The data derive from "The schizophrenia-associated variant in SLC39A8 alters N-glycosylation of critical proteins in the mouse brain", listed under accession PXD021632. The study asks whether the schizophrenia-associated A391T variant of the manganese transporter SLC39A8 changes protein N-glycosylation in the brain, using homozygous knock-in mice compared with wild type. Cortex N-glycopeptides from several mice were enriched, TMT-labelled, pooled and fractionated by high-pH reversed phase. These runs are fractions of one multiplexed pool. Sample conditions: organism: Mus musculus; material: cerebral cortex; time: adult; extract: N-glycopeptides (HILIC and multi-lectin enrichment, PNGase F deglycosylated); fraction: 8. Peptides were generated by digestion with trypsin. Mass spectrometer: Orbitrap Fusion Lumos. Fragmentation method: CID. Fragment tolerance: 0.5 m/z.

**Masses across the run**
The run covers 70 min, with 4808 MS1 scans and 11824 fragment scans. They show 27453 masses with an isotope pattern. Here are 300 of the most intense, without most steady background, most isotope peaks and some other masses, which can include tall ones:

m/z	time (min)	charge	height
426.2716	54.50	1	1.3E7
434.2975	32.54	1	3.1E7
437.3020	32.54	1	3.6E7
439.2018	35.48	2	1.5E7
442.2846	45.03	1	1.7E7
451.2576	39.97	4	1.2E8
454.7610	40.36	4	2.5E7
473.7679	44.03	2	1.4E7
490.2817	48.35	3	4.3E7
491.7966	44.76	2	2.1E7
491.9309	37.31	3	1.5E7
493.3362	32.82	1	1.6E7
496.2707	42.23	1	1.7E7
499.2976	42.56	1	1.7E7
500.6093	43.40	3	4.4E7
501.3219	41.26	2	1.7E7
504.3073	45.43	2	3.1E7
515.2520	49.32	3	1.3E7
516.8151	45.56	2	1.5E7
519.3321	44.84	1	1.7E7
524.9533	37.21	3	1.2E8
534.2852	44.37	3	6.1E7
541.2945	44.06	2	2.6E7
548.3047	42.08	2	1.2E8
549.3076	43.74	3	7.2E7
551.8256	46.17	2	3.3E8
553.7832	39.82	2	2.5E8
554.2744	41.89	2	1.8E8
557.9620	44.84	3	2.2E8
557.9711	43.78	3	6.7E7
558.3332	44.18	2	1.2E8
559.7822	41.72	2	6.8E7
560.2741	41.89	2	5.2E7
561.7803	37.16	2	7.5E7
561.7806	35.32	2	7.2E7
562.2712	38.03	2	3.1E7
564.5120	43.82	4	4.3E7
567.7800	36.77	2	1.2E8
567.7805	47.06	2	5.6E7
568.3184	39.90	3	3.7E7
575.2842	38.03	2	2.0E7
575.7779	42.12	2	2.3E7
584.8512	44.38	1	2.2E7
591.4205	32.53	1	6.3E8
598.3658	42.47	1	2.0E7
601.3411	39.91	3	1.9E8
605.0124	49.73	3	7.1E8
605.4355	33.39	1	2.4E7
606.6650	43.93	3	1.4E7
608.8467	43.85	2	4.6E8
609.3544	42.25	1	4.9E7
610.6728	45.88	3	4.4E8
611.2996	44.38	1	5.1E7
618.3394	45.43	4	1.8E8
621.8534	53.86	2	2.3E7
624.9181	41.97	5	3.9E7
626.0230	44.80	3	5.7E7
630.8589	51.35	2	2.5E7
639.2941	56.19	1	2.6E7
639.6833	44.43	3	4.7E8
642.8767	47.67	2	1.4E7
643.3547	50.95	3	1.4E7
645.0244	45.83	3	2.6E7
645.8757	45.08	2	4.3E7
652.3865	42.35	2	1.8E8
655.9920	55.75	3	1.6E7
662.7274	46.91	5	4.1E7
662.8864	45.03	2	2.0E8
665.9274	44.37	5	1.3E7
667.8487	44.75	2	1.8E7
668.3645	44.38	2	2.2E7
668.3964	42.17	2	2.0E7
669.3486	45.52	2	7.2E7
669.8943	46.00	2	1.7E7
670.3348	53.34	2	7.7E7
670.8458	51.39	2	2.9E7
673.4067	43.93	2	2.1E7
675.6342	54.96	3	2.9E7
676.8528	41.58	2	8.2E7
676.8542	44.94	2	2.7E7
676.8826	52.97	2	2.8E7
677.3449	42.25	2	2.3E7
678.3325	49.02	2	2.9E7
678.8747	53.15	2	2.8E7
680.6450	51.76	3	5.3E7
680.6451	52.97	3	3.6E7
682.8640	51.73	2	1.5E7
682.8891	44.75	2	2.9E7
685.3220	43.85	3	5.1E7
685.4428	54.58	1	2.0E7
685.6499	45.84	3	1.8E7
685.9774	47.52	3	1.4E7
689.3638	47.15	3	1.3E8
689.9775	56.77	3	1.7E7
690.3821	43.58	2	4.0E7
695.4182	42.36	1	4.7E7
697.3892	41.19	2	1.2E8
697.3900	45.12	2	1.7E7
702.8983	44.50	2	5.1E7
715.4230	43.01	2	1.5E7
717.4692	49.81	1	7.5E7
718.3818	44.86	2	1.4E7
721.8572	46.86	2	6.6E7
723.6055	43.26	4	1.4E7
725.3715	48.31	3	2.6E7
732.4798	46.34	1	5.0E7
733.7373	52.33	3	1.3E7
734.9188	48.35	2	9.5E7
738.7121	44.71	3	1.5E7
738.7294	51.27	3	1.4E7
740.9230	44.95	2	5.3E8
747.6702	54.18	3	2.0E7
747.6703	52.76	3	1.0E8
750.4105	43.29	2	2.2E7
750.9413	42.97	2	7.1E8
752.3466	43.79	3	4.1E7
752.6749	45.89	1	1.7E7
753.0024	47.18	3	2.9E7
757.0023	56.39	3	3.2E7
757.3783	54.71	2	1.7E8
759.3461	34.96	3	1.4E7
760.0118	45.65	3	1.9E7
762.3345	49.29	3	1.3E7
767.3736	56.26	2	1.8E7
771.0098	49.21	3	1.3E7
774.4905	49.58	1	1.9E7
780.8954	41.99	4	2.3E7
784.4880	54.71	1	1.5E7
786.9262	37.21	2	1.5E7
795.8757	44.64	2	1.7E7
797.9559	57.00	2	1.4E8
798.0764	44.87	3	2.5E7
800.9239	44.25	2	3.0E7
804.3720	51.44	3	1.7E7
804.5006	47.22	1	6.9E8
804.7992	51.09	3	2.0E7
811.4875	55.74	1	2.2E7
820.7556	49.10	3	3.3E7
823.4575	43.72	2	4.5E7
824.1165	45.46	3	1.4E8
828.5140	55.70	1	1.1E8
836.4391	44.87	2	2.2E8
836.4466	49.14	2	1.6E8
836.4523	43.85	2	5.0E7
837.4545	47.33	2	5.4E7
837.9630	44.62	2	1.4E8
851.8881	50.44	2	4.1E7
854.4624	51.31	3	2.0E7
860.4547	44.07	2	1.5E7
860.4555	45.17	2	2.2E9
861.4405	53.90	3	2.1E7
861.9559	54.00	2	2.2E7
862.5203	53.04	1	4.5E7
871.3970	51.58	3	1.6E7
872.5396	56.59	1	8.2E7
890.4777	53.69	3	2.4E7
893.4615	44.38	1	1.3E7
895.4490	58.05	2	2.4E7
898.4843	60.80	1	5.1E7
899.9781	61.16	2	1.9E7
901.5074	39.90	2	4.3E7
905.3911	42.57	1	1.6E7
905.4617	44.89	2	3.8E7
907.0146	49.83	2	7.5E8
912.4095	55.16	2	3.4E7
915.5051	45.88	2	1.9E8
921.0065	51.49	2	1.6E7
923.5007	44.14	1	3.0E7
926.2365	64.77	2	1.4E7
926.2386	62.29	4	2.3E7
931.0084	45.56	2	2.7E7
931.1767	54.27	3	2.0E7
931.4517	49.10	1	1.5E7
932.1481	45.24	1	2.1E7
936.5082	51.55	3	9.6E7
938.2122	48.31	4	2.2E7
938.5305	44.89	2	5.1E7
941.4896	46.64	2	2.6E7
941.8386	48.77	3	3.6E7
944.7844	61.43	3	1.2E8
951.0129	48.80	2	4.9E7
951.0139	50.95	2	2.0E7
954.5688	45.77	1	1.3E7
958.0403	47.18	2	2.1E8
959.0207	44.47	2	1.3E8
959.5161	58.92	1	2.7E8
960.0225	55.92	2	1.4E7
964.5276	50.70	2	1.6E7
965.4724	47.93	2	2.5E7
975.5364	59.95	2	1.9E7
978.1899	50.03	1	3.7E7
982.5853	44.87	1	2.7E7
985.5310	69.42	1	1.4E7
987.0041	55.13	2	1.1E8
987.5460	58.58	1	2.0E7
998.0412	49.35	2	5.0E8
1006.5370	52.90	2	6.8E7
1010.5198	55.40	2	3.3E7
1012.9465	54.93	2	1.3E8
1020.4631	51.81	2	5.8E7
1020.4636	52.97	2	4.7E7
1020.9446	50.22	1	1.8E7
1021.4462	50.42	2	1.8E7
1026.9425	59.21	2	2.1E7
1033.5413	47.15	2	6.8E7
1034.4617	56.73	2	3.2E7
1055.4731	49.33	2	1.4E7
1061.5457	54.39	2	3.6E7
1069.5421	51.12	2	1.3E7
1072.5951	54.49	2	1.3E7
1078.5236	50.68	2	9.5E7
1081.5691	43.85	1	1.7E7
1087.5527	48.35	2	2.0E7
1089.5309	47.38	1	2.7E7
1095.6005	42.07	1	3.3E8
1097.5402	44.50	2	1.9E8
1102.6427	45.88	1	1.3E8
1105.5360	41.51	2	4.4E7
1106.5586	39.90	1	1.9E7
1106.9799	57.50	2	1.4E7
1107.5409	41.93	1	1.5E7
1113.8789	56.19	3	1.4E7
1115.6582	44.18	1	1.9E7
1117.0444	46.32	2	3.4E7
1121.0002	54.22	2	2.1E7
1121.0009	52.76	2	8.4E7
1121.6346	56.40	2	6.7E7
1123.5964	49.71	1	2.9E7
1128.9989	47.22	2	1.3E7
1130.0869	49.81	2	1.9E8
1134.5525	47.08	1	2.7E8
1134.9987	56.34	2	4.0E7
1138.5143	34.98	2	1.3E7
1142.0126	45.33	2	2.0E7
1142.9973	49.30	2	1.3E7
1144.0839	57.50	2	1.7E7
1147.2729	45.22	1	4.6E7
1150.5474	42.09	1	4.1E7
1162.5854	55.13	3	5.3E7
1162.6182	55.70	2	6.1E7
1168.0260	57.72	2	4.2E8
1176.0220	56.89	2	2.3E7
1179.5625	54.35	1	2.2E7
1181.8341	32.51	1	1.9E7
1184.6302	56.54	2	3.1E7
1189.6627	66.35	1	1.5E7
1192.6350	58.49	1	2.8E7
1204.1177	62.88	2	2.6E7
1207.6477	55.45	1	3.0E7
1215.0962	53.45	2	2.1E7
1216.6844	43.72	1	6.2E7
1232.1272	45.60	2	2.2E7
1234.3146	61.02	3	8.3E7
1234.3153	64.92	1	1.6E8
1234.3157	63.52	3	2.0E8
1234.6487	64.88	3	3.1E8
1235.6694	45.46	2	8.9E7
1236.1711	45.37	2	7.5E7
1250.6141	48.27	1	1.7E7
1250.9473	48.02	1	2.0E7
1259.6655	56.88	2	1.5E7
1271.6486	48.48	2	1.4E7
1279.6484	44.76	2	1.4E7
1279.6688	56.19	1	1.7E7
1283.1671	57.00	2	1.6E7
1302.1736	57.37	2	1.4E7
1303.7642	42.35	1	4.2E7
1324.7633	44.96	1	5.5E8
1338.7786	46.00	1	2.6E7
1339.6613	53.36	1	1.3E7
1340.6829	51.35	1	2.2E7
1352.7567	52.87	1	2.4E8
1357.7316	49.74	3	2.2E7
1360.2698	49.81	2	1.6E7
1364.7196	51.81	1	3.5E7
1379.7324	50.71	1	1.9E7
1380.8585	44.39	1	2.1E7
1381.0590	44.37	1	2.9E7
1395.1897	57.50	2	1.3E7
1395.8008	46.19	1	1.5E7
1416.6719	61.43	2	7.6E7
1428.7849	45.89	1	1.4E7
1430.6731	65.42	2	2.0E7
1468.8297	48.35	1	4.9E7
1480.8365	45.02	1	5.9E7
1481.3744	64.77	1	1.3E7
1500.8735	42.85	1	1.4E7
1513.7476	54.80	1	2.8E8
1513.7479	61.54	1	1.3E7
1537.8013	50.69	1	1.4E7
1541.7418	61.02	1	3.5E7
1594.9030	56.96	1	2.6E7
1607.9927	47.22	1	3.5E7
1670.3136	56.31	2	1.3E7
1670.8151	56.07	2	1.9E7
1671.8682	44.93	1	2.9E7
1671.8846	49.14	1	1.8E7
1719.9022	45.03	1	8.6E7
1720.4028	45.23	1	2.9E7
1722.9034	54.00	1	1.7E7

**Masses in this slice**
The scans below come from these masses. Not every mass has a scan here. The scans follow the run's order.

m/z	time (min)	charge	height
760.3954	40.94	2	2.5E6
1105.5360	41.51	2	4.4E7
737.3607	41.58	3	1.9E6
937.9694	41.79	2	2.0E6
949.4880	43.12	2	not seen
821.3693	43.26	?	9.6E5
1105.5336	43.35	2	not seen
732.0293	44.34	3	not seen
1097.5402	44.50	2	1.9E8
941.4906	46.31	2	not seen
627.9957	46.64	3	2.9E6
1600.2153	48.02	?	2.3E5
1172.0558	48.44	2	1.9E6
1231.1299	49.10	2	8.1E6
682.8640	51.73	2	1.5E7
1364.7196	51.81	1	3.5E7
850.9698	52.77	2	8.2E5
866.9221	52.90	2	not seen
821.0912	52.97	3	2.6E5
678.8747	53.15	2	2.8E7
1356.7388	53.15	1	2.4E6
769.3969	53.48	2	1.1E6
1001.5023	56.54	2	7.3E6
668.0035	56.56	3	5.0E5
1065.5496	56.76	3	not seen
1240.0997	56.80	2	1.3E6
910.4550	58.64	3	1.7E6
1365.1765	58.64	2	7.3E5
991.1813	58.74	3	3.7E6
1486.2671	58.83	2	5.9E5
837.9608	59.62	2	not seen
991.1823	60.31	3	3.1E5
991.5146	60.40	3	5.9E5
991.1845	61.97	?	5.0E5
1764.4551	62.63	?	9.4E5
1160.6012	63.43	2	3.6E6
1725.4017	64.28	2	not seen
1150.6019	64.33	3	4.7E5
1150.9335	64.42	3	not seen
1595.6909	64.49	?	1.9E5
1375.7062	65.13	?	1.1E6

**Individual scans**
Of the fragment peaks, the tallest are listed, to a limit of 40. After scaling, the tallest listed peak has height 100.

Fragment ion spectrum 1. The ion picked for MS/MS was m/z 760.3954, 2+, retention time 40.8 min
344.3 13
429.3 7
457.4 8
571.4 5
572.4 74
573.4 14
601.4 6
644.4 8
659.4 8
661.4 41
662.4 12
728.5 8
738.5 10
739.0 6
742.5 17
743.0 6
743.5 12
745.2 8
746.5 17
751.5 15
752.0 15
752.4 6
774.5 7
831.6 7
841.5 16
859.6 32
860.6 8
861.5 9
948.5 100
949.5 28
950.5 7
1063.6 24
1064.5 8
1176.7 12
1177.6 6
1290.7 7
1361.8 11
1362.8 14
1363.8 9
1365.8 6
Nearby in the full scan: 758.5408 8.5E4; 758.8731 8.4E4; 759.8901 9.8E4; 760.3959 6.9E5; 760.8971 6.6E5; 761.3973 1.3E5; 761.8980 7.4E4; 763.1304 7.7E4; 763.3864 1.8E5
Ion assignments:
b1	344.3
a2	429.3
b2	457.4
b3	572.4
b3 iso1	573.4
y7-NH3	644.4
b4	659.4
y7	661.4
y7 iso1	662.4
b5-H2O	728.5
b5	746.5
prec-H2O 2+	751.5
y8	774.5
a6	831.6
b6-H2O	841.5
b6	859.6
b6 iso1	860.6
y9	861.5
y10	948.5
y10 iso1	949.5
y11	1063.6
y11 iso1	1064.5
y12	1176.7
y12 iso1	1177.6
Match: (tmt)-NIDSSIPSGSTGR
Confidence: 0.99
Other possibilities: nothing close

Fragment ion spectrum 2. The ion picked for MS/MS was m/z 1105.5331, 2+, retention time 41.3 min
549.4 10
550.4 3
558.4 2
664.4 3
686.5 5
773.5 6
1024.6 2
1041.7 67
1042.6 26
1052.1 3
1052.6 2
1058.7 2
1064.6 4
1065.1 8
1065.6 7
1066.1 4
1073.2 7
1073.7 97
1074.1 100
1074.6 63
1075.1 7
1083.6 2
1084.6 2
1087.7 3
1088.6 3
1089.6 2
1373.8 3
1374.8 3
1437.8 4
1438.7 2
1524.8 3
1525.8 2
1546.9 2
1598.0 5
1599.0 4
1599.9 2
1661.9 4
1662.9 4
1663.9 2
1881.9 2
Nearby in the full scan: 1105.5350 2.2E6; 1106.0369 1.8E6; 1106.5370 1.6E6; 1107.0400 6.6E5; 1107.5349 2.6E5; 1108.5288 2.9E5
Ion assignments:
y4	549.4
y4 iso1	550.4
b3	558.4
y5	664.4
b4	686.5
b5	773.5
b8-NH3	1041.7
b8-NH3 iso1	1042.6
b8	1058.7
y12	1437.8
y12 iso1	1438.7
y13	1524.8
y13 iso1	1525.8
b12	1546.9
b13	1661.9
b13 iso1	1662.9
y16	1881.9
Match: (tmt)-VTQQSPTSM(ox)NQVN(deam)LTC(cam)R
Confidence: 0.75
Other possibilities: nothing close

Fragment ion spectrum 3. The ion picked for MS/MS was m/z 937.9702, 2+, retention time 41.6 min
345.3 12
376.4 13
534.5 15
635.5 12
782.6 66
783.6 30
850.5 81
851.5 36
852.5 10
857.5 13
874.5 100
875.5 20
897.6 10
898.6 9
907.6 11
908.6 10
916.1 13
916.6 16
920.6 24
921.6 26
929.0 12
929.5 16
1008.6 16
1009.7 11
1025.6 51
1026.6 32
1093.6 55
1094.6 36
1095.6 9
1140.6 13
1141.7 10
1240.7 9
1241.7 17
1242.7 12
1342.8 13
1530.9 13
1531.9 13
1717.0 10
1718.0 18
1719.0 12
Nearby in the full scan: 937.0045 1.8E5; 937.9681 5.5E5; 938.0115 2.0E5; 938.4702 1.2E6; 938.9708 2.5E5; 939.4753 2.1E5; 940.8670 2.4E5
Ion assignments:
b1	345.3
y1	376.4
y3	534.5
y4	635.5
y5	782.6
y5 iso1	783.6
b6	850.5
b6 iso1	851.5
y6	897.6
prec-H2O 2+	929.0
y7-NH3	1008.6
y7-NH3 iso1	1009.7
y7	1025.6
y7 iso1	1026.6
b8	1093.6
b8 iso1	1094.6
y8	1140.6
y8 iso1	1141.7
b9	1240.7
y9	1241.7
y9 iso1	1242.7
y10	1342.8
y12	1530.9
y12 iso1	1531.9
Match: (tmt)-N(deam)STTTDQN(deam)FTSAK(tmt)
Confidence: 0.98
Other possibilities: nothing close

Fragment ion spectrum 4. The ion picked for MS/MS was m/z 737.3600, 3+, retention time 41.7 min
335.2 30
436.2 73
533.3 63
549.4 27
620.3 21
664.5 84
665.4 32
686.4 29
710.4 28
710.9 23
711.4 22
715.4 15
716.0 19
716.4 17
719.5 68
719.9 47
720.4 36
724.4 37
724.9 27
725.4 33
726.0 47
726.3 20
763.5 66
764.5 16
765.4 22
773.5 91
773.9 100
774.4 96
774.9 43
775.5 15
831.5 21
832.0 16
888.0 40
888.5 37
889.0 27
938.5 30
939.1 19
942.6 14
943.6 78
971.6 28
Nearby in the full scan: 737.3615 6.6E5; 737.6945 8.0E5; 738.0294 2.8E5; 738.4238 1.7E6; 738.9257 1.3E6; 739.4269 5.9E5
Ion assignments:
y2	335.2
y3	436.2
y4	549.4
y10 2+	620.3
y5	664.5
y5 iso1	665.4
b4	686.4
y12-H2O 2+	710.4
b11-H2O 2+	715.4
y12 2+	719.5
b11 2+	724.4
y6	763.5
y6 iso1	764.5
b5	773.5
b12 2+	773.9
b13 2+	831.5
b14 2+	888.0
b15 2+	938.5
b7	971.6
Match: (tmt)-VTQQSPTSM(ox)NQVN(deam)LTC(cam)R
Confidence: 0.98
Other possibilities: nothing close

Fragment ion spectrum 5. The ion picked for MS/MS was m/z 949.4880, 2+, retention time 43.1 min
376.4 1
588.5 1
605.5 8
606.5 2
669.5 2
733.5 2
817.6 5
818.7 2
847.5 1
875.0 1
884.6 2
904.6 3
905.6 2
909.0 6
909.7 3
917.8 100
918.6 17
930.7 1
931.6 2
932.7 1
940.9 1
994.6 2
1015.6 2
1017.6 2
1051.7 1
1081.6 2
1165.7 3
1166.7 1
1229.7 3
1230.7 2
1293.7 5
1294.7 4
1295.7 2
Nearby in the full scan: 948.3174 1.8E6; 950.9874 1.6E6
Ion assignments:
y1	376.4
y3	605.5
y3 iso1	606.5
b4	733.5
y5	817.6
y5 iso1	818.7
y6	904.6
y6 iso1	905.6
b6	994.6
b7	1081.6
y8	1165.7
y8 iso1	1166.7
b9	1293.7
Match: (tmt)-QM(ox)VENFSPN(deam)QTK(tmt)
Confidence: 0.98
Other possibilities: nothing close

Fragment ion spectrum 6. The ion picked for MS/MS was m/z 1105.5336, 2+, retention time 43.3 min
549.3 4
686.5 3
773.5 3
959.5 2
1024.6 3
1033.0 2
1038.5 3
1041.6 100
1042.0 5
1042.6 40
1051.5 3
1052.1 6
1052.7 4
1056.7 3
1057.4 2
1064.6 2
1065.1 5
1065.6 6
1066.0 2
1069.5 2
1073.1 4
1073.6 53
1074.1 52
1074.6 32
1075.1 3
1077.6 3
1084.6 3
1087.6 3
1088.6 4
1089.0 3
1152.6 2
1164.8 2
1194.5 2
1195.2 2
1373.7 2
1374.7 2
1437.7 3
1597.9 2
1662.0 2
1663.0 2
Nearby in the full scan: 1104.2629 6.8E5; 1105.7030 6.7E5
Ion assignments: none
Match: no confident match

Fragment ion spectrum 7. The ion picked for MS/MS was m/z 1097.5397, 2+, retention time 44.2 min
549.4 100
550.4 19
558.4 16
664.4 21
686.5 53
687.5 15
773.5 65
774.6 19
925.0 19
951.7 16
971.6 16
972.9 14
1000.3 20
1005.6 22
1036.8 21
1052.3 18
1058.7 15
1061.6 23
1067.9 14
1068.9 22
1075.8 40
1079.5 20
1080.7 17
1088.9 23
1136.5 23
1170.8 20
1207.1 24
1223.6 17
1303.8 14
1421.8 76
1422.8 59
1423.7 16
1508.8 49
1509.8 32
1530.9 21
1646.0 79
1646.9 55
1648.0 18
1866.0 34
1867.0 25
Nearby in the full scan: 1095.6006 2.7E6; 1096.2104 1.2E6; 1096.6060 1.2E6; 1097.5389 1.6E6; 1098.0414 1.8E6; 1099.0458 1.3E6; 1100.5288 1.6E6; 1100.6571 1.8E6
Relative to scan 4, this peptide measures about 15.99 Da lighter. The peaks in common include that scan's b4, b5, b7, y4 and y5.
Ion assignments:
y4	549.4
y4 iso1	550.4
b3	558.4
y5	664.4
b4	686.5
b4 iso1	687.5
b5	773.5
b5 iso1	774.6
b7	971.6
y8	1005.6
b8	1058.7
prec-H2O 2+	1088.9
y9	1136.5
y10	1223.6
b10	1303.8
y12	1421.8
y12 iso1	1422.8
y13	1508.8
y13 iso1	1509.8
b12	1530.9
b13	1646.0
b13 iso1	1646.9
y16	1866.0
y16 iso1	1867.0
Match: (tmt)-VTQQSPTSMNQVN(deam)LTC(cam)R
Confidence: 0.99
Other possibilities: nothing close

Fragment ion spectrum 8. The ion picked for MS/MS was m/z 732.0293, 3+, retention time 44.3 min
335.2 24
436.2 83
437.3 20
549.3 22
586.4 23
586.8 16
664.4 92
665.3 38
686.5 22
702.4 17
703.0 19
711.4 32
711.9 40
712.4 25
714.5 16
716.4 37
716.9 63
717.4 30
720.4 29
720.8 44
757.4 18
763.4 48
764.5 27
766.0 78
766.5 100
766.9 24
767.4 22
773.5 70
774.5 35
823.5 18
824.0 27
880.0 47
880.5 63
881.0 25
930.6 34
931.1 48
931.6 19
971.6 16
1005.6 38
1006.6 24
The same neutral mass as scan 7, in a different charge state and at about the same time. The peaks in common include that scan's b4, b5, b7, y4, y5 and y8.
Ion assignments:
y2	335.2
y3	436.2
y3 iso1	437.3
y4	549.3
b9-H2O 2+	586.4
y5	664.4
y5 iso1	665.3
b4	686.5
y12-H2O 2+	702.4
y12 2+	711.4
b11 2+	716.4
y6	763.4
y6 iso1	764.5
b12 2+	766.0
b5	773.5
b5 iso1	774.5
b13 2+	823.5
b14 2+	880.0
b15 2+	930.6
b7	971.6
y8	1005.6
y8 iso1	1006.6
Match: (tmt)-VTQQSPTSMNQVN(deam)LTC(cam)R
Confidence: 0.98
Other possibilities: nothing close

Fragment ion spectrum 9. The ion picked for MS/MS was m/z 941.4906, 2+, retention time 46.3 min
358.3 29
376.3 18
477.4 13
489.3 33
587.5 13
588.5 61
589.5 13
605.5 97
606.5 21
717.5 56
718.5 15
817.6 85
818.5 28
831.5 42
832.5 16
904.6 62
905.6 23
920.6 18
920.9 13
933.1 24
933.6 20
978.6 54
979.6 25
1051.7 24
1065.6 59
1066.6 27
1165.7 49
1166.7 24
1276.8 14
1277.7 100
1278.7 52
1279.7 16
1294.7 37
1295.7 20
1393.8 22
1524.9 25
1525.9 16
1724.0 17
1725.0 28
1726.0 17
Compared with scan 5, this peptide measures about 15.99 Da lighter. The peaks in common include scan 5's y1, y3, y5, y6 and y8. Shifted by that mass: that scan's b4 to 717.5, b6 to 978.6, b7 to 1065.6, b9 to 1277.7.
Ion assignments:
b1	358.3
y1	376.3
y2	477.4
b2	489.3
y3-H2O	587.5
b3	588.5
b3 iso1	589.5
y3	605.5
y3 iso1	606.5
b4	717.5
b4 iso1	718.5
y5	817.6
y5 iso1	818.5
b5	831.5
b5 iso1	832.5
y6	904.6
y6 iso1	905.6
b6	978.6
b6 iso1	979.6
y7	1051.7
b7	1065.6
b7 iso1	1066.6
y8	1165.7
y8 iso1	1166.7
y9-H2O	1276.8
b9	1277.7
b9 iso1	1278.7
y9	1294.7
y9 iso1	1295.7
y10	1393.8
y11	1524.9
y11 iso1	1525.9
Match: (tmt)-QMVENFSPN(deam)QTK(tmt)
Confidence: 0.98
Other possibilities: nothing close

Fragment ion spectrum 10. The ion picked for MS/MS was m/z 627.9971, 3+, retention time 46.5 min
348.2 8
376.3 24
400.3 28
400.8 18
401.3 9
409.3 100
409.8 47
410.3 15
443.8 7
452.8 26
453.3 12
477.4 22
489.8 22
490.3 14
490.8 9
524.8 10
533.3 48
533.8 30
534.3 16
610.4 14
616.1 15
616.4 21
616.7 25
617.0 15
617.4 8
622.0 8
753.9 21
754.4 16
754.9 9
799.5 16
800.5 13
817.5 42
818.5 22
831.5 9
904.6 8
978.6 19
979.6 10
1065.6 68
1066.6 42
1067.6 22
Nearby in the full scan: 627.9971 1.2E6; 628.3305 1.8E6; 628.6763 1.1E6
Ion assignments:
y1	376.3
y5 2+	409.3
y6-H2O 2+	443.8
y6 2+	452.8
y2	477.4
b6 2+	489.8
b7 2+	533.3
b11 2+ or y11-H2O 2+	753.9
y5-H2O	799.5
y5	817.5
y5 iso1	818.5
b5	831.5
y6	904.6
b6	978.6
b6 iso1	979.6
b7	1065.6
b7 iso1	1066.6
Match: (tmt)-QMVENFSPN(deam)QTK(tmt)
Confidence: 0.50
Other possibilities: (tmt)-QMVENFSPNQ(deam)TK(tmt) 0.20
The peaks do not settle the modification site.

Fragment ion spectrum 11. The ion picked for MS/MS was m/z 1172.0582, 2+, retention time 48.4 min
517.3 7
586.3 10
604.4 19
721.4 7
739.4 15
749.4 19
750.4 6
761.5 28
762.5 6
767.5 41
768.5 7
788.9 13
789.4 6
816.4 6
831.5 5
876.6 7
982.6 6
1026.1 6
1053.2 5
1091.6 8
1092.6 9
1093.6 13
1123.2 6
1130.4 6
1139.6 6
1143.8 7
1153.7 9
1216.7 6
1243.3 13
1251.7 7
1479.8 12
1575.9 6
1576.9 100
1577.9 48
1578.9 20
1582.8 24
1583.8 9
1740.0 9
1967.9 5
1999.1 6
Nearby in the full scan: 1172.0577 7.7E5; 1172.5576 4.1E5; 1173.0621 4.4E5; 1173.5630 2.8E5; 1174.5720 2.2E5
Ion assignments:
b3	517.3
b4-H2O	586.3
b4	604.4
a5	739.4
b5-H2O	749.4
y5	761.5
y5 iso1	762.5
b5	767.5
b5 iso1	768.5
y12 2+	788.9
y6	876.6
y8	1091.6
b8	1092.6
y9	1251.7
y11	1479.8
y12	1576.9
y12 iso1	1577.9
b12	1582.8
b12 iso1	1583.8
y13	1740.0
b16	1967.9
y16	1999.1
Match: (tmt)-N(deam)ATSYPPMC(cam)SQDAGWAK(tmt)
Confidence: 0.90
Other possibilities: nothing close

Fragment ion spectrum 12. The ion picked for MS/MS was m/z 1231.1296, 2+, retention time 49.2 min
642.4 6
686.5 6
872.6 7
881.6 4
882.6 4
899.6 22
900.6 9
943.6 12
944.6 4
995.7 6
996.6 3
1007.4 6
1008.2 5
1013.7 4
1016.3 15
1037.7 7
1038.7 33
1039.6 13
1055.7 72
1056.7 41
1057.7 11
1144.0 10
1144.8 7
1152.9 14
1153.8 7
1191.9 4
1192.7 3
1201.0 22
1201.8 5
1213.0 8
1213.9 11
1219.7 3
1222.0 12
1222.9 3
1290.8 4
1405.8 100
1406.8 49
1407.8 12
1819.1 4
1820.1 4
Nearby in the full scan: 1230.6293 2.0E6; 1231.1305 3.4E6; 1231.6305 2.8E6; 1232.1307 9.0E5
Ion assignments:
y5	642.4
b4	686.5
b5	872.6
b6	943.6
b6 iso1	944.6
y17 2+	1016.3
y9-H2O	1037.7
b7-H2O	1038.7
y9	1055.7
b18 2+	1144.0
b8	1219.7
prec-H2O 2+	1222.0
b9	1290.8
b10	1405.8
b10 iso1	1406.8
b14	1819.1
b14 iso1	1820.1
Match: (tmt)-AEQQWALYADGSIRPQQNR as its M+1 isotope
Confidence: 0.99
Other possibilities: nothing close

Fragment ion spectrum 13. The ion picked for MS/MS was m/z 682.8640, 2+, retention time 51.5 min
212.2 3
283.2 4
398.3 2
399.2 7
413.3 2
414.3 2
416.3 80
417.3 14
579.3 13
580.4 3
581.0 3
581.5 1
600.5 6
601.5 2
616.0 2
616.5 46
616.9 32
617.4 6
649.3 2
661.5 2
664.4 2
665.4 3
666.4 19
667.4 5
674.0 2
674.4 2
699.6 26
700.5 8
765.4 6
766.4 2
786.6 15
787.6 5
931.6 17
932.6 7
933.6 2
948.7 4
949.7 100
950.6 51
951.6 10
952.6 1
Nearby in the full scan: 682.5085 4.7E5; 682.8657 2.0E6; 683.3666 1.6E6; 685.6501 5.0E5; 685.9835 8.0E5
Ion assignments:
y4-H2O	398.3
y4-NH3	399.2
y4	416.3
y4 iso1	417.3
y5	579.3
y5 iso1	580.4
b4	600.5
b4 iso1	601.5
y6-NH3	649.3
y6	666.4
y6 iso1	667.4
prec-H2O 2+	674.0
b5	699.6
b5 iso1	700.5
y7	765.4
y7 iso1	766.4
b6	786.6
b6 iso1	787.6
b7-H2O	931.6
b7	949.7
b7 iso1	950.6
Match: (tmt)-LSAVVSYPNAD
Confidence: 0.90
Other possibilities: nothing close

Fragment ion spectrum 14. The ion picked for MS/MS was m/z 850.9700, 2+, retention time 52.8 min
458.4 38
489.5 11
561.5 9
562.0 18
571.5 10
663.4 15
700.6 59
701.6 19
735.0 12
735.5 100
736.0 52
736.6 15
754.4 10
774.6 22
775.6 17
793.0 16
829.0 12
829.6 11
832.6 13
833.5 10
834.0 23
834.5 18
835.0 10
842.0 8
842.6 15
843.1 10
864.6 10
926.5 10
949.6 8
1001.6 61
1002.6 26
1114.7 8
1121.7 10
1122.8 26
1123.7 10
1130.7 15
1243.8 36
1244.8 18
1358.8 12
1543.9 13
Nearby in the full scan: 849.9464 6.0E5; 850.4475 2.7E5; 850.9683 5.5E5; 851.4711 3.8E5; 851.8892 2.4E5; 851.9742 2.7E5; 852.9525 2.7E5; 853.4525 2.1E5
Ion assignments:
b2	458.4
b3	571.5
y6	700.6
y6 iso1	701.6
prec-H2O 2+	842.0
b7	1001.6
b7 iso1	1002.6
b8	1114.7
y10	1130.7
y11	1243.8
y11 iso1	1244.8
y12	1358.8
Match: (tmt)-LDLSNNN(deam)LTTLPR
Confidence: 0.55
Other possibilities: nothing close

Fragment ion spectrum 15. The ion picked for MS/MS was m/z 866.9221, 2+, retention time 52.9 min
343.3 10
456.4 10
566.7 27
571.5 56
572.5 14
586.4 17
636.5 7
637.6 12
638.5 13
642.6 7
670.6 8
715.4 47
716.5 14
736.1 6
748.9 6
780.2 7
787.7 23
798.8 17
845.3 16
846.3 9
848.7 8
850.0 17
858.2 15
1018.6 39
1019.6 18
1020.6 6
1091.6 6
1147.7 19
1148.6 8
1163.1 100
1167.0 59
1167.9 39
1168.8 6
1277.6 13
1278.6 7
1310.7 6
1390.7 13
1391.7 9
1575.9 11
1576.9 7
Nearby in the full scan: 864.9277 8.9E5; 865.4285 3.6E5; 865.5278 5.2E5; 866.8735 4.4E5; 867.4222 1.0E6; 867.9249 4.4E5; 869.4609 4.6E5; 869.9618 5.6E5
Ion assignments:
b1	343.3
b2	456.4
b3	571.5
b3 iso1	572.5
y4	586.4
b4	642.6
y5	715.4
y5 iso1	716.5
prec-H2O 2+	858.2
b7	1018.6
b7 iso1	1019.6
y8	1091.6
b8	1147.7
b8 iso1	1148.6
y10	1277.6
y10 iso1	1278.6
b9	1310.7
y11	1390.7
y11 iso1	1391.7
Match: (tmt)-LLN(deam)ATC(cam)DEYFTR
Confidence: 0.98
Other possibilities: nothing close

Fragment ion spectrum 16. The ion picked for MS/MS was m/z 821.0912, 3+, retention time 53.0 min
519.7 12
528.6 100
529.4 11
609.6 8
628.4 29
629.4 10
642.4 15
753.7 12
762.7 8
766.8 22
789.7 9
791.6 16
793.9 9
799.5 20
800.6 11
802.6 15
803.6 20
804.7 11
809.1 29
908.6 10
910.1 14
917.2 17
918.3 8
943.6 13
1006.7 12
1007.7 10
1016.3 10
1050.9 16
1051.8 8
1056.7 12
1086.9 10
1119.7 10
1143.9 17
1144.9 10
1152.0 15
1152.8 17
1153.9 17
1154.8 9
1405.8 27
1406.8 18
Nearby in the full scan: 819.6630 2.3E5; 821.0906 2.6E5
Ion assignments:
y9 2+	528.6
y5	642.4
b14 2+	910.1
b6	943.6
y17 2+	1016.3
b7	1056.7
b17 2+	1086.9
b18 2+	1143.9
b10	1405.8
b10 iso1	1406.8
Match: (tmt)-AEQQWALYADGSIRPQQNR as its M+1 isotope
Confidence: 0.60
Other possibilities: nothing close

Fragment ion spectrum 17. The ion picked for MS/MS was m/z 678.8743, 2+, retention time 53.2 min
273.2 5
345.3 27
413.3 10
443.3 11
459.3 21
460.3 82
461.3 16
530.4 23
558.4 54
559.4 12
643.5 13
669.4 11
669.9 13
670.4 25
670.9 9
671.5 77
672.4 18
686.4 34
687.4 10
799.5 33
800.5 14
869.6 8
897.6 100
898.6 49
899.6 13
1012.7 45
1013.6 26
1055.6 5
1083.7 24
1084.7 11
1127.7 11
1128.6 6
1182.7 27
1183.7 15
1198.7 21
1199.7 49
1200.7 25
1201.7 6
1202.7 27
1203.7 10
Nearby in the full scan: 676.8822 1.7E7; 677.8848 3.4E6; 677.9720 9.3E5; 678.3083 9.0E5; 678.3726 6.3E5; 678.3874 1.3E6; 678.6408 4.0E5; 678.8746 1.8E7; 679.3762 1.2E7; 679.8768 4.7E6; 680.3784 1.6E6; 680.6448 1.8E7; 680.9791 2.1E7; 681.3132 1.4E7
Ion assignments:
b1	345.3
y3-NH3	443.3
b2	459.3
y3	460.3
y3 iso1	461.3
a3	530.4
b3	558.4
b3 iso1	559.4
a4	643.5
y5-NH3	669.4
prec-H2O 2+	669.9
b4	671.5
b4 iso1	672.4
y5	686.4
y5 iso1	687.4
y6	799.5
y6 iso1	800.5
a6	869.6
b6	897.6
y7	898.6
y7 iso1	899.6
y8	1012.7
y8 iso1	1013.6
a7	1055.6
b7	1083.7
b7 iso1	1084.7
b8	1182.7
b8 iso1	1183.7
Match: (tmt)-DNVLPEWVR
Confidence: 0.99
Other possibilities: nothing close

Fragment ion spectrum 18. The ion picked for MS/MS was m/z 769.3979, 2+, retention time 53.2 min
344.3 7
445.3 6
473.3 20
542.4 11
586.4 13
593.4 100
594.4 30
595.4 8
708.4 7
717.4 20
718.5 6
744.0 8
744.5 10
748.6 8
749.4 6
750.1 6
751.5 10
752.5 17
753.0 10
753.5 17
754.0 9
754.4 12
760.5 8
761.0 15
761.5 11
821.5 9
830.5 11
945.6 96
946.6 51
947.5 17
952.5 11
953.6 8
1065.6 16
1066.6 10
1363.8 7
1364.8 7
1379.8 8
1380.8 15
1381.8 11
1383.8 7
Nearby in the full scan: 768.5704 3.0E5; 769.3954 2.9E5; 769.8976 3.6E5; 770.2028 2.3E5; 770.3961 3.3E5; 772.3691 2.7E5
Ion assignments:
b1	344.3
a2	445.3
b2	473.3
b3	586.4
y5	593.4
y5 iso1	594.4
y6	708.4
b4	717.4
b4 iso1	718.5
prec-H2O 2+	760.5
y7	821.5
b5	830.5
b6	945.6
b6 iso1	946.6
y8	952.5
y8 iso1	953.6
y9	1065.6
y9 iso1	1066.6
b10	1363.8
b10 iso1	1364.8
Match: (tmt)-NELMLN(deam)SSLMR
Confidence: 0.99
Other possibilities: nothing close

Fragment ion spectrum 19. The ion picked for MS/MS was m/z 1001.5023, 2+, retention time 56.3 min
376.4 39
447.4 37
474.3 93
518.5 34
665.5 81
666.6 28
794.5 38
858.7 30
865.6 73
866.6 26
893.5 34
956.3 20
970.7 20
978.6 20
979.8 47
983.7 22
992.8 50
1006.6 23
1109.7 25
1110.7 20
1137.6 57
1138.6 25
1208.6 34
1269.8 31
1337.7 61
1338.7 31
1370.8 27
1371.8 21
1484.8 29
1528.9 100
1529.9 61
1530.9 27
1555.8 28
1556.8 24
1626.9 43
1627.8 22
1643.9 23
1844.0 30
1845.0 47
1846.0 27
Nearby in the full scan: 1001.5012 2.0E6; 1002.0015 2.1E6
Ion assignments:
y1	376.4
y2	447.4
b2	474.3
y3	518.5
y4	665.5
y4 iso1	666.6
y5	794.5
y6	865.6
y6 iso1	866.6
b6	893.5
a7 or y7-H2O	978.6
prec-H2O 2+	992.8
b7	1006.6
y8	1109.7
y8 iso1	1110.7
b8	1137.6
b8 iso1	1138.6
b9	1208.6
y9	1269.8
b10	1337.7
b10 iso1	1338.7
y10	1370.8
y10 iso1	1371.8
b11	1484.8
y12	1528.9
y12 iso1	1529.9
b12	1555.8
b12 iso1	1556.8
b13	1626.9
b13 iso1	1627.8
y13	1643.9
Match: (tmt)-EN(deam)GTTC(cam)LMAEFAAK(tmt)
Confidence: 0.98
Other possibilities: nothing close

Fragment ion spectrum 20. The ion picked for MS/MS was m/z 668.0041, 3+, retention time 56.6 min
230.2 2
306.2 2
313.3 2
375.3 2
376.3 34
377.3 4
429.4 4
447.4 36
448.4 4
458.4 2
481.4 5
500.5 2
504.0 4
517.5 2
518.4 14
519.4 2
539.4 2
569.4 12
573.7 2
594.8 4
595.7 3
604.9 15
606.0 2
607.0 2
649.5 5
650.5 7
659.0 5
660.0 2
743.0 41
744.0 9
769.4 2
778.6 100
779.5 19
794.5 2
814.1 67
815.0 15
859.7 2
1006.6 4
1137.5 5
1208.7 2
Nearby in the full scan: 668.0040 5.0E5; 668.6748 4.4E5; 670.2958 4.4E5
Same neutral mass as scan 19, at another charge and at about the same time. Shared peaks include scan 19's b7, b8, b9, y1, y2, y3 and y5.
Ion assignments:
y1	376.3
y1 iso1	377.3
y2-H2O	429.4
y2	447.4
y2 iso1	448.4
y3-H2O	500.5
b7 2+	504.0
y3	518.4
y3 iso1	519.4
b8 2+	569.4
b9 2+	604.9
b11 2+	743.0
b12-H2O 2+	769.4
b12 2+	778.6
y5	794.5
b13 2+	814.1
b7	1006.6
b8	1137.5
b9	1208.7
Match: (tmt)-EN(deam)GTTC(cam)LMAEFAAK(tmt)
Confidence: 0.80
Other possibilities: nothing close

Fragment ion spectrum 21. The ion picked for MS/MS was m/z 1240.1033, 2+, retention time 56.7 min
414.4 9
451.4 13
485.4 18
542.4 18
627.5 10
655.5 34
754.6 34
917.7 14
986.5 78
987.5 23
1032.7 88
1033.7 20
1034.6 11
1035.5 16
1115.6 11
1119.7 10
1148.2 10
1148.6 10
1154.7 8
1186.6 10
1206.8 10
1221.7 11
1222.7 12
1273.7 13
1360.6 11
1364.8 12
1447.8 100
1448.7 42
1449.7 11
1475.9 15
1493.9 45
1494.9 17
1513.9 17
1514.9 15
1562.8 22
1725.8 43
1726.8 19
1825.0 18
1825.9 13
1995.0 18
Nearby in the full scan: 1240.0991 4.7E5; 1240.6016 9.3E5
Ion assignments:
b2	414.4
y3	451.4
b3	485.4
b4	542.4
a5	627.5
b5	655.5
b6	754.6
b7	917.7
y7	986.5
y7 iso1	987.5
b8	1032.7
b8 iso1	1033.7
y8	1115.6
b9	1119.7
b10	1206.8
y10	1273.7
y11	1360.6
b12	1364.8
y12	1447.8
y12 iso1	1448.7
b13-H2O	1475.9
b13	1493.9
b13 iso1	1494.9
y13	1562.8
y14	1725.8
y14 iso1	1726.8
y15	1825.0
y15 iso1	1825.9
y17	1995.0
Match: (tmt)-ALAGLVYN(deam)SSGTEPC(cam)YDIYR
Confidence: 0.99
Other possibilities: nothing close

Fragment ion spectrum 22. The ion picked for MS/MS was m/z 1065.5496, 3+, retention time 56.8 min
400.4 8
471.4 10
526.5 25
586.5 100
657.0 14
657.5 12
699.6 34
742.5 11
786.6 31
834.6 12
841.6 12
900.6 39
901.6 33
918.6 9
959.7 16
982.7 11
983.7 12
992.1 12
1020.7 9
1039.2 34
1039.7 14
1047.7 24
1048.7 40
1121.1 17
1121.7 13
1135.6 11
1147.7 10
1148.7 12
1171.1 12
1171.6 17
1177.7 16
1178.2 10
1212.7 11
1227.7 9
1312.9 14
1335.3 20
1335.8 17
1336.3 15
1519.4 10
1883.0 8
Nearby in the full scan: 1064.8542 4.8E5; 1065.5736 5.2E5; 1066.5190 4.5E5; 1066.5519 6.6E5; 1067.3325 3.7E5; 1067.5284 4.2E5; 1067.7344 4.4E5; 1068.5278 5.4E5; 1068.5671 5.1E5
Ion assignments:
y4	526.5
b8 2+	657.0
y6	742.5
b11 2+	834.6
y7	841.6
b12-H2O 2+	918.6
b4	959.7
b13 2+	992.1
b5-NH3	1039.7
b14-H2O 2+	1047.7
b15 2+	1121.1
b16 2+	1177.7
y10	1212.7
b8	1312.9
b19 2+	1335.3
y15	1883.0
Match: (tmt)-VSWK(tmt)PQGAPEEWEEEIVTN(deam)HTLR
Confidence: 0.90
Other possibilities: nothing close

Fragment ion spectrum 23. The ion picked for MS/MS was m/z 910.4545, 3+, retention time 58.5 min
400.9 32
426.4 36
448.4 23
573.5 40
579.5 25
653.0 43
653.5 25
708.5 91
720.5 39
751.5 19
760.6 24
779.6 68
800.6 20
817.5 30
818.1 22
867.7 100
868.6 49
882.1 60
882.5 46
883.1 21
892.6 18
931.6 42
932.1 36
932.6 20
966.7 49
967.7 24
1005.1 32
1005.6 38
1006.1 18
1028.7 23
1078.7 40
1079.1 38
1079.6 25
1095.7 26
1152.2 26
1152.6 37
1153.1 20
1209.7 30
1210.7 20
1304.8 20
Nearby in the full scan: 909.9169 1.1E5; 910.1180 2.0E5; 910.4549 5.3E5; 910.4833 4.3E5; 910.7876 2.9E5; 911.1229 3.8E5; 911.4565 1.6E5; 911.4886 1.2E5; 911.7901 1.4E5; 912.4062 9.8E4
Ion assignments:
b5 2+	400.9
y4	426.4
y5	573.5
b8-H2O 2+	579.5
b9 2+	653.0
y6	720.5
b11-H2O 2+	751.5
b11 2+	760.6
b5	800.6
b12 2+	817.5
y7	867.7
y7 iso1	868.6
b13 2+	882.1
b14 2+	931.6
y8	966.7
y8 iso1	967.7
b15 2+	1005.1
b7	1028.7
b16 2+	1078.7
y9	1095.7
b17 2+	1152.2
y10	1209.7
y10 iso1	1210.7
b9	1304.8
Match: (tmt)-AREVDEVFESQNEVFFFPGPR as its M+1 isotope
Confidence: 0.95
Other possibilities: nothing close

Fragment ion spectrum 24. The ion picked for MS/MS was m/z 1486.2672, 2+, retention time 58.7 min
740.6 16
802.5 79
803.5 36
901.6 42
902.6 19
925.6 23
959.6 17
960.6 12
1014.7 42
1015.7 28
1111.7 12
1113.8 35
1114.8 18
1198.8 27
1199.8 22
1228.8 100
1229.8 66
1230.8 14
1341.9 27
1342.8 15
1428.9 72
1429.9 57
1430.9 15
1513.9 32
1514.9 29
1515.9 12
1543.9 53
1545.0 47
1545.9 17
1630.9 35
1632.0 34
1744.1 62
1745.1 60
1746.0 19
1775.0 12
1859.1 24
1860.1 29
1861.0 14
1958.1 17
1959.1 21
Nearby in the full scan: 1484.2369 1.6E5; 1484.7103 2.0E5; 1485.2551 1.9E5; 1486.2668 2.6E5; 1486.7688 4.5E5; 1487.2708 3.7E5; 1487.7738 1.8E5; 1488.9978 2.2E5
Ion assignments:
y4	740.6
b5	802.5
b5 iso1	803.5
b6	901.6
b6 iso1	902.6
y6	925.6
b7	1014.7
b7 iso1	1015.7
y7	1111.7
b8	1113.8
b8 iso1	1114.8
y8	1198.8
y8 iso1	1199.8
b9	1228.8
b9 iso1	1229.8
b10	1341.9
b10 iso1	1342.8
y10 or b11	1428.9
y11	1543.9
y11 iso1	1545.0
y12	1630.9
y12 iso1	1632.0
y13	1744.1
y13 iso1	1745.1
y14	1859.1
y14 iso1	1860.1
y15	1958.1
y15 iso1	1959.1
Match: (tmt)-TENLDVIVN(deam)ISDTESWGQHVQK(tmt)
Confidence: 0.98
Other possibilities: nothing close

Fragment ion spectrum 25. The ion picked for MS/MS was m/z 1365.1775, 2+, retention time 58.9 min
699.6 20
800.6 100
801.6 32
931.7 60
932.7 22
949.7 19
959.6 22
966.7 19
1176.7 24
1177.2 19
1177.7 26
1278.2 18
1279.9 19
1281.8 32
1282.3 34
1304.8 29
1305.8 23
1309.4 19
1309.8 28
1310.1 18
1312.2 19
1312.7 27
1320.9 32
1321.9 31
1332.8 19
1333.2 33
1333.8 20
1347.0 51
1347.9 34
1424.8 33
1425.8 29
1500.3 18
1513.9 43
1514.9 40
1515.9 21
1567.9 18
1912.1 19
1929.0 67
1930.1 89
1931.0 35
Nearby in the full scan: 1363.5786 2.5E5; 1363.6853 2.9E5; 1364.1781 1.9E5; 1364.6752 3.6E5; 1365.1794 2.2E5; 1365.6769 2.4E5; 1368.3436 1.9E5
Ion assignments:
b5	800.6
b5 iso1	801.6
b14 2+	931.7
y8-NH3	949.7
y8	966.7
b9	1304.8
b9 iso1	1305.8
y12	1424.8
y12 iso1	1425.8
y16-NH3	1912.1
y16	1929.0
y16 iso1	1930.1
Match: (tmt)-AREVDEVFESQNEVFFFPGPR as its M+1 isotope
Confidence: 0.60
Other possibilities: nothing close

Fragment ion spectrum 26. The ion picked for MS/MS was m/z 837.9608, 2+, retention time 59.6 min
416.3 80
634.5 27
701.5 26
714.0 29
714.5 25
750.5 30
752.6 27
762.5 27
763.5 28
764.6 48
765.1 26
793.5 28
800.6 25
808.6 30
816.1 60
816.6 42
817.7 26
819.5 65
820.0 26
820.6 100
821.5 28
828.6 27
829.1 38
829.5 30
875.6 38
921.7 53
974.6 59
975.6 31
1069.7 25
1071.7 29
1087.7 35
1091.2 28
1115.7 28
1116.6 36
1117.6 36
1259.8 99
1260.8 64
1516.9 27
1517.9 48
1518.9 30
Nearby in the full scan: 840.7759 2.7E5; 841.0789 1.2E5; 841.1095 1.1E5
Ion assignments:
b2	416.3
y6	701.5
b6	762.5
y7	800.6
prec-H2O 2+	829.1
b7	875.6
b8	974.6
b8 iso1	975.6
b9-H2O	1069.7
y10	1071.7
b9	1087.7
y12	1259.8
y12 iso1	1260.8
Match: (tmt)-AN(deam)STGTLVITNPTR
Confidence: 0.75
Other possibilities: nothing close

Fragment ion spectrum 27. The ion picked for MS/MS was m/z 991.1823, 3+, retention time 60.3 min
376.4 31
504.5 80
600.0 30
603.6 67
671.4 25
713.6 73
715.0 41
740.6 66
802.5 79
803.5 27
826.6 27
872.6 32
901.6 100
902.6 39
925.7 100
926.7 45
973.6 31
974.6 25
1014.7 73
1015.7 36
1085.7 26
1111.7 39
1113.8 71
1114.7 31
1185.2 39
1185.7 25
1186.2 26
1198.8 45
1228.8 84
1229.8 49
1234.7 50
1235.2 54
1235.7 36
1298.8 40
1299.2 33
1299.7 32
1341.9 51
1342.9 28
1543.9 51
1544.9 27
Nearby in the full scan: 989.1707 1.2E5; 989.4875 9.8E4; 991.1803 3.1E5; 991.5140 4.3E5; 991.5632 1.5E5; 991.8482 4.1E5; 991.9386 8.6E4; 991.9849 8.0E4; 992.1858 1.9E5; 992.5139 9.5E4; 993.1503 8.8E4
Same neutral mass as scan 24, at another charge, but 2 min later. The peaks in common include that scan's b7, b8, b9, b10, y4, y6, y7 and y8.
Ion assignments:
y1	376.4
y2	504.5
y8 2+	600.0
y3	603.6
b10 2+	671.4
b11 2+	715.0
y4	740.6
b5	802.5
b5 iso1	803.5
y13 2+	872.6
b6	901.6
b6 iso1	902.6
y6	925.7
y6 iso1	926.7
b7	1014.7
b7 iso1	1015.7
y17 2+	1085.7
y7	1111.7
b8	1113.8
b8 iso1	1114.7
b19 2+	1185.2
y8	1198.8
b9	1228.8
b9 iso1	1229.8
b20 2+	1234.7
b21 2+	1298.8
b10	1341.9
b10 iso1	1342.9
y11 or b12	1543.9
Match: (tmt)-TENLDVIVN(deam)ISDTESWGQHVQK(tmt)
Confidence: 0.75
Other possibilities: (tmt)-TEN(deam)LDVIVNISDTESWGQHVQK(tmt) 0.15
The peaks do not settle the modification site.

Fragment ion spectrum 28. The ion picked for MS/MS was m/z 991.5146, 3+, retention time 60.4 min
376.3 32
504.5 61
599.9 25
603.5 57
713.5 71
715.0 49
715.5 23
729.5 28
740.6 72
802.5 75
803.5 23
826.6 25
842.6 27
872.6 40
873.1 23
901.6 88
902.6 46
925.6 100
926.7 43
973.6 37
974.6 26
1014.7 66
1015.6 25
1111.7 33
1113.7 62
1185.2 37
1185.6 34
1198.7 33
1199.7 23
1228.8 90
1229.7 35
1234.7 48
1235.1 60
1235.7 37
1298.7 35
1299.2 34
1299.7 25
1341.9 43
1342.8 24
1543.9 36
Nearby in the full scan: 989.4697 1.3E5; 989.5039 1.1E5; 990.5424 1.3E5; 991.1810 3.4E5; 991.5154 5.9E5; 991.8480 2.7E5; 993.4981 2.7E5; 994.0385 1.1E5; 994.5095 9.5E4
Ion assignments:
y1	376.3
y2	504.5
y8 2+	599.9
y3	603.5
b11 2+	715.0
y4	740.6
b5	802.5
b5 iso1	803.5
y13 2+	872.6
b6	901.6
b6 iso1	902.6
y6	925.6
y6 iso1	926.7
b7	1014.7
b7 iso1	1015.6
y7	1111.7
b8	1113.7
b19 2+	1185.2
y8	1198.7
b9	1228.8
b9 iso1	1229.7
b20 2+	1234.7
b21 2+	1298.7
b10	1341.9
b10 iso1	1342.8
y11 or b12	1543.9
Match: (tmt)-TENLDVIVN(deam)ISDTESWGQHVQK(tmt) as its M+1 isotope
Confidence: 0.85
Other possibilities: nothing close

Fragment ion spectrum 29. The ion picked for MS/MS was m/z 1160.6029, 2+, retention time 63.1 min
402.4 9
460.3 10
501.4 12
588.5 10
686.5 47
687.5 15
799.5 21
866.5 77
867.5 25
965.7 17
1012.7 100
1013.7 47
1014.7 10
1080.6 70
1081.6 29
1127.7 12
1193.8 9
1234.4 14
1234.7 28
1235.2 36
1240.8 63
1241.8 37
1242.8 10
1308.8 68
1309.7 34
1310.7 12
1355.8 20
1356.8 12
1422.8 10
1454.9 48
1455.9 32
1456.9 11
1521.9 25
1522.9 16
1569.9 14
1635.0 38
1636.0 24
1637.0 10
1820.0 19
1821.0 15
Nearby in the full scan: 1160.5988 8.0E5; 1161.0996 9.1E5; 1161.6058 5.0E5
Relative to scan 17, this peptide measures about 963.46 Da heavier. The peaks in common include that scan's y3, y5, y6 and y8. Moved by the same mass: scan 17's b1 to 1308.8 (b10 here), b2 to 1422.8 (b11 here), b3 to 1521.9 (b12 here), b4 to 1635.0 (b13 here).
Ion assignments:
b2	402.4
y3	460.3
b3	501.4
b4	588.5
y5	686.5
y5 iso1	687.5
y6	799.5
b6	866.5
b6 iso1	867.5
b7	965.7
y8	1012.7
y8 iso1	1013.7
b8	1080.6
b8 iso1	1081.6
y9	1127.7
b9	1193.8
y10	1240.8
y10 iso1	1241.8
b10	1308.8
b10 iso1	1309.7
y11	1355.8
y11 iso1	1356.8
b11	1422.8
y12	1454.9
y12 iso1	1455.9
b12	1521.9
b12 iso1	1522.9
y13	1569.9
b13	1635.0
b13 iso1	1636.0
y15	1820.0
y15 iso1	1821.0
Match: (tmt)-ATVSYDVDLDNVLPEWVR
Confidence: 0.99
Other possibilities: nothing close

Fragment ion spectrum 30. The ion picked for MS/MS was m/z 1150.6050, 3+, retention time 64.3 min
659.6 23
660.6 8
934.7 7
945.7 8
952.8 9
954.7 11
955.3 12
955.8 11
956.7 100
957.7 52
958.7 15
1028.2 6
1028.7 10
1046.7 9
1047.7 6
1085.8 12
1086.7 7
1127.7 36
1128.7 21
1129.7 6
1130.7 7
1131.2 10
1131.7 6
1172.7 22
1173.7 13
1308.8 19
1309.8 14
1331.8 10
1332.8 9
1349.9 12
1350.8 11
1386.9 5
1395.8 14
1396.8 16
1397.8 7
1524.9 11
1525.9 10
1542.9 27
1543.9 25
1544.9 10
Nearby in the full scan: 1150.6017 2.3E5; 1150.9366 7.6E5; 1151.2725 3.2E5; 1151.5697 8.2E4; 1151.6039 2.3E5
Ion assignments:
y4	659.6
y4 iso1	660.6
y16 2+	954.7
y7	956.7
y7 iso1	957.7
y17 2+	1028.2
b7	1046.7
b7 iso1	1047.7
y8	1085.8
y8 iso1	1086.7
b8-H2O	1127.7
b18-H2O 2+	1130.7
y9	1172.7
y9 iso1	1173.7
b9	1308.8
y11	1386.9
b10	1395.8
b11-H2O	1524.9
b11	1542.9
b11 iso1	1543.9
Match: (tmt)-ETQEN(deam)LTVYSFPTPLLTLSEPEAPEGK(tmt)
Confidence: 0.70
Other possibilities: (tmt)-ETQ(deam)ENLTVYSFPTPLLTLSEPEAPEGK(tmt) 0.10
The peaks do not settle the modification site.

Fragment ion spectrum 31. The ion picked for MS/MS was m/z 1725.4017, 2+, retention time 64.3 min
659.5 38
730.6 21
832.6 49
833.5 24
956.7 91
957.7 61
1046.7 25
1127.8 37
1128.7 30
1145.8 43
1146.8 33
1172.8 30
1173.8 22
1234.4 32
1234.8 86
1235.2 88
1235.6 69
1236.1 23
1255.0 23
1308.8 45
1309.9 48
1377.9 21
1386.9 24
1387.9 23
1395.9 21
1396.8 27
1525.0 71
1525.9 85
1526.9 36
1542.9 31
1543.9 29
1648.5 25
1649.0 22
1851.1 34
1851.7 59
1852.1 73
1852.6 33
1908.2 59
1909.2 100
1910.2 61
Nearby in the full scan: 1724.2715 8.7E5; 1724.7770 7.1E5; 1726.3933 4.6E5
Ion assignments:
y4	659.5
y5	730.6
b5	832.6
b5 iso1	833.5
y7	956.7
y7 iso1	957.7
b7	1046.7
b8-H2O	1127.8
b8-H2O iso1	1128.7
b8	1145.8
b8 iso1	1146.8
y9	1172.8
y9 iso1	1173.8
b9	1308.8
y22 2+	1309.9
b10-H2O	1377.9
y11	1386.9
y11 iso1	1387.9
b10	1395.9
b11-H2O	1525.0
b11-NH3	1525.9
b11-NH3 iso1	1526.9
b11	1542.9
b11 iso1	1543.9
y16	1908.2
Match: (tmt)-ETQEN(deam)LTVYSFPTPLLTLSEPEAPEGK(tmt)
Confidence: 0.80
Other possibilities: (tmt)-ETQ(deam)ENLTVYSFPTPLLTLSEPEAPEGK(tmt) 0.05
The peaks do not settle the modification site.

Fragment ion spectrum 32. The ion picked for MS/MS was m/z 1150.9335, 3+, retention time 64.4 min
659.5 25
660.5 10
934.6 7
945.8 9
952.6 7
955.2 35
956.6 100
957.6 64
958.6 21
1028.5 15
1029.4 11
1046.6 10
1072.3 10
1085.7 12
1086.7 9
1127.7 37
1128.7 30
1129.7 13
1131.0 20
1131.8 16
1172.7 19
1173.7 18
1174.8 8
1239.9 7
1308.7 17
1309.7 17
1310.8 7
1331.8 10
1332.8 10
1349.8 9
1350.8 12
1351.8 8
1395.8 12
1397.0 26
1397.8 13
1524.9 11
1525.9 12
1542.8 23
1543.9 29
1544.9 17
Ion assignments:
y4	659.5
y4 iso1	660.5
y16-H2O 2+ or b6	945.8
y7	956.6
y7 iso1	957.6
b7	1046.6
y8	1085.7
y8 iso1	1086.7
b8-H2O	1127.7
y9	1172.7
b9	1308.7
b10	1395.8
b11-H2O	1524.9
b11-NH3	1525.9
b11	1542.8
Match: (tmt)-ETQEN(deam)LTVYSFPTPLLTLSEPEAPEGK(tmt) as its M+1 isotope
Confidence: 0.55
Other possibilities: (tmt)-ETQ(deam)ENLTVYSFPTPLLTLSEPEAPEGK(tmt) as its M+1 isotope 0.15

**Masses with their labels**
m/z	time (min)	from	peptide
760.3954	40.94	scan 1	(tmt)-NIDSSIPSGSTGR
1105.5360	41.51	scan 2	(tmt)-VTQQSPTSM(ox)NQVN(deam)LTC(cam)R (uncertain)
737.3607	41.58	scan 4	(tmt)-VTQQSPTSM(ox)NQVN(deam)LTC(cam)R
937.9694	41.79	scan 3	(tmt)-N(deam)STTTDQN(deam)FTSAK(tmt)
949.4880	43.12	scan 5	(tmt)-QM(ox)VENFSPN(deam)QTK(tmt)
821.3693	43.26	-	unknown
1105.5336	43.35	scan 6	unknown
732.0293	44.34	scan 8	(tmt)-VTQQSPTSMNQVN(deam)LTC(cam)R
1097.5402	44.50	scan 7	(tmt)-VTQQSPTSMNQVN(deam)LTC(cam)R
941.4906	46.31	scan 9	(tmt)-QMVENFSPN(deam)QTK(tmt)
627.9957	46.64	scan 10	(tmt)-QMVENFSPN(deam)QTK(tmt) (only a guess)
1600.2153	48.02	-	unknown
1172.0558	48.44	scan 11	(tmt)-N(deam)ATSYPPMC(cam)SQDAGWAK(tmt)
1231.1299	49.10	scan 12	(tmt)-AEQQWALYADGSIRPQQNR as its M+1 isotope
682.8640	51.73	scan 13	(tmt)-LSAVVSYPNAD
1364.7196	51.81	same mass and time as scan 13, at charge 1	(tmt)-LSAVVSYPNAD
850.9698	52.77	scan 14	(tmt)-LDLSNNN(deam)LTTLPR (uncertain)
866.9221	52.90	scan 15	(tmt)-LLN(deam)ATC(cam)DEYFTR
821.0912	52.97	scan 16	(tmt)-AEQQWALYADGSIRPQQNR as its M+1 isotope (uncertain)
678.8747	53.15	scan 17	(tmt)-DNVLPEWVR
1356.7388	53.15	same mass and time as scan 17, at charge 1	(tmt)-DNVLPEWVR
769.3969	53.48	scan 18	(tmt)-NELMLN(deam)SSLMR
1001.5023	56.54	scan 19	(tmt)-EN(deam)GTTC(cam)LMAEFAAK(tmt)
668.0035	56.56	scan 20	(tmt)-EN(deam)GTTC(cam)LMAEFAAK(tmt) (uncertain)
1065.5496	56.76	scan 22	(tmt)-VSWK(tmt)PQGAPEEWEEEIVTN(deam)HTLR
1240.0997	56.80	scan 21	(tmt)-ALAGLVYN(deam)SSGTEPC(cam)YDIYR
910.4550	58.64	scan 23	(tmt)-AREVDEVFESQNEVFFFPGPR as its M+1 isotope
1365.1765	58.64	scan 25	(tmt)-AREVDEVFESQNEVFFFPGPR as its M+1 isotope (uncertain)
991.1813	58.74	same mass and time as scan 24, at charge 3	(tmt)-TENLDVIVN(deam)ISDTESWGQHVQK(tmt)
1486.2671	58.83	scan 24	(tmt)-TENLDVIVN(deam)ISDTESWGQHVQK(tmt)
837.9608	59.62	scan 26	(tmt)-AN(deam)STGTLVITNPTR (uncertain)
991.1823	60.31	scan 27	(tmt)-TENLDVIVN(deam)ISDTESWGQHVQK(tmt) (site uncertain)
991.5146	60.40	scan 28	(tmt)-TENLDVIVN(deam)ISDTESWGQHVQK(tmt) as its M+1 isotope
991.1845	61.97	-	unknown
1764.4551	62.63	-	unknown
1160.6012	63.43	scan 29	(tmt)-ATVSYDVDLDNVLPEWVR
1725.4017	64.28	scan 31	(tmt)-ETQEN(deam)LTVYSFPTPLLTLSEPEAPEGK(tmt) (site uncertain)
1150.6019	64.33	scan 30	(tmt)-ETQEN(deam)LTVYSFPTPLLTLSEPEAPEGK(tmt) (uncertain)
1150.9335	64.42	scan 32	(tmt)-ETQEN(deam)LTVYSFPTPLLTLSEPEAPEGK(tmt) as its M+1 isotope (uncertain)
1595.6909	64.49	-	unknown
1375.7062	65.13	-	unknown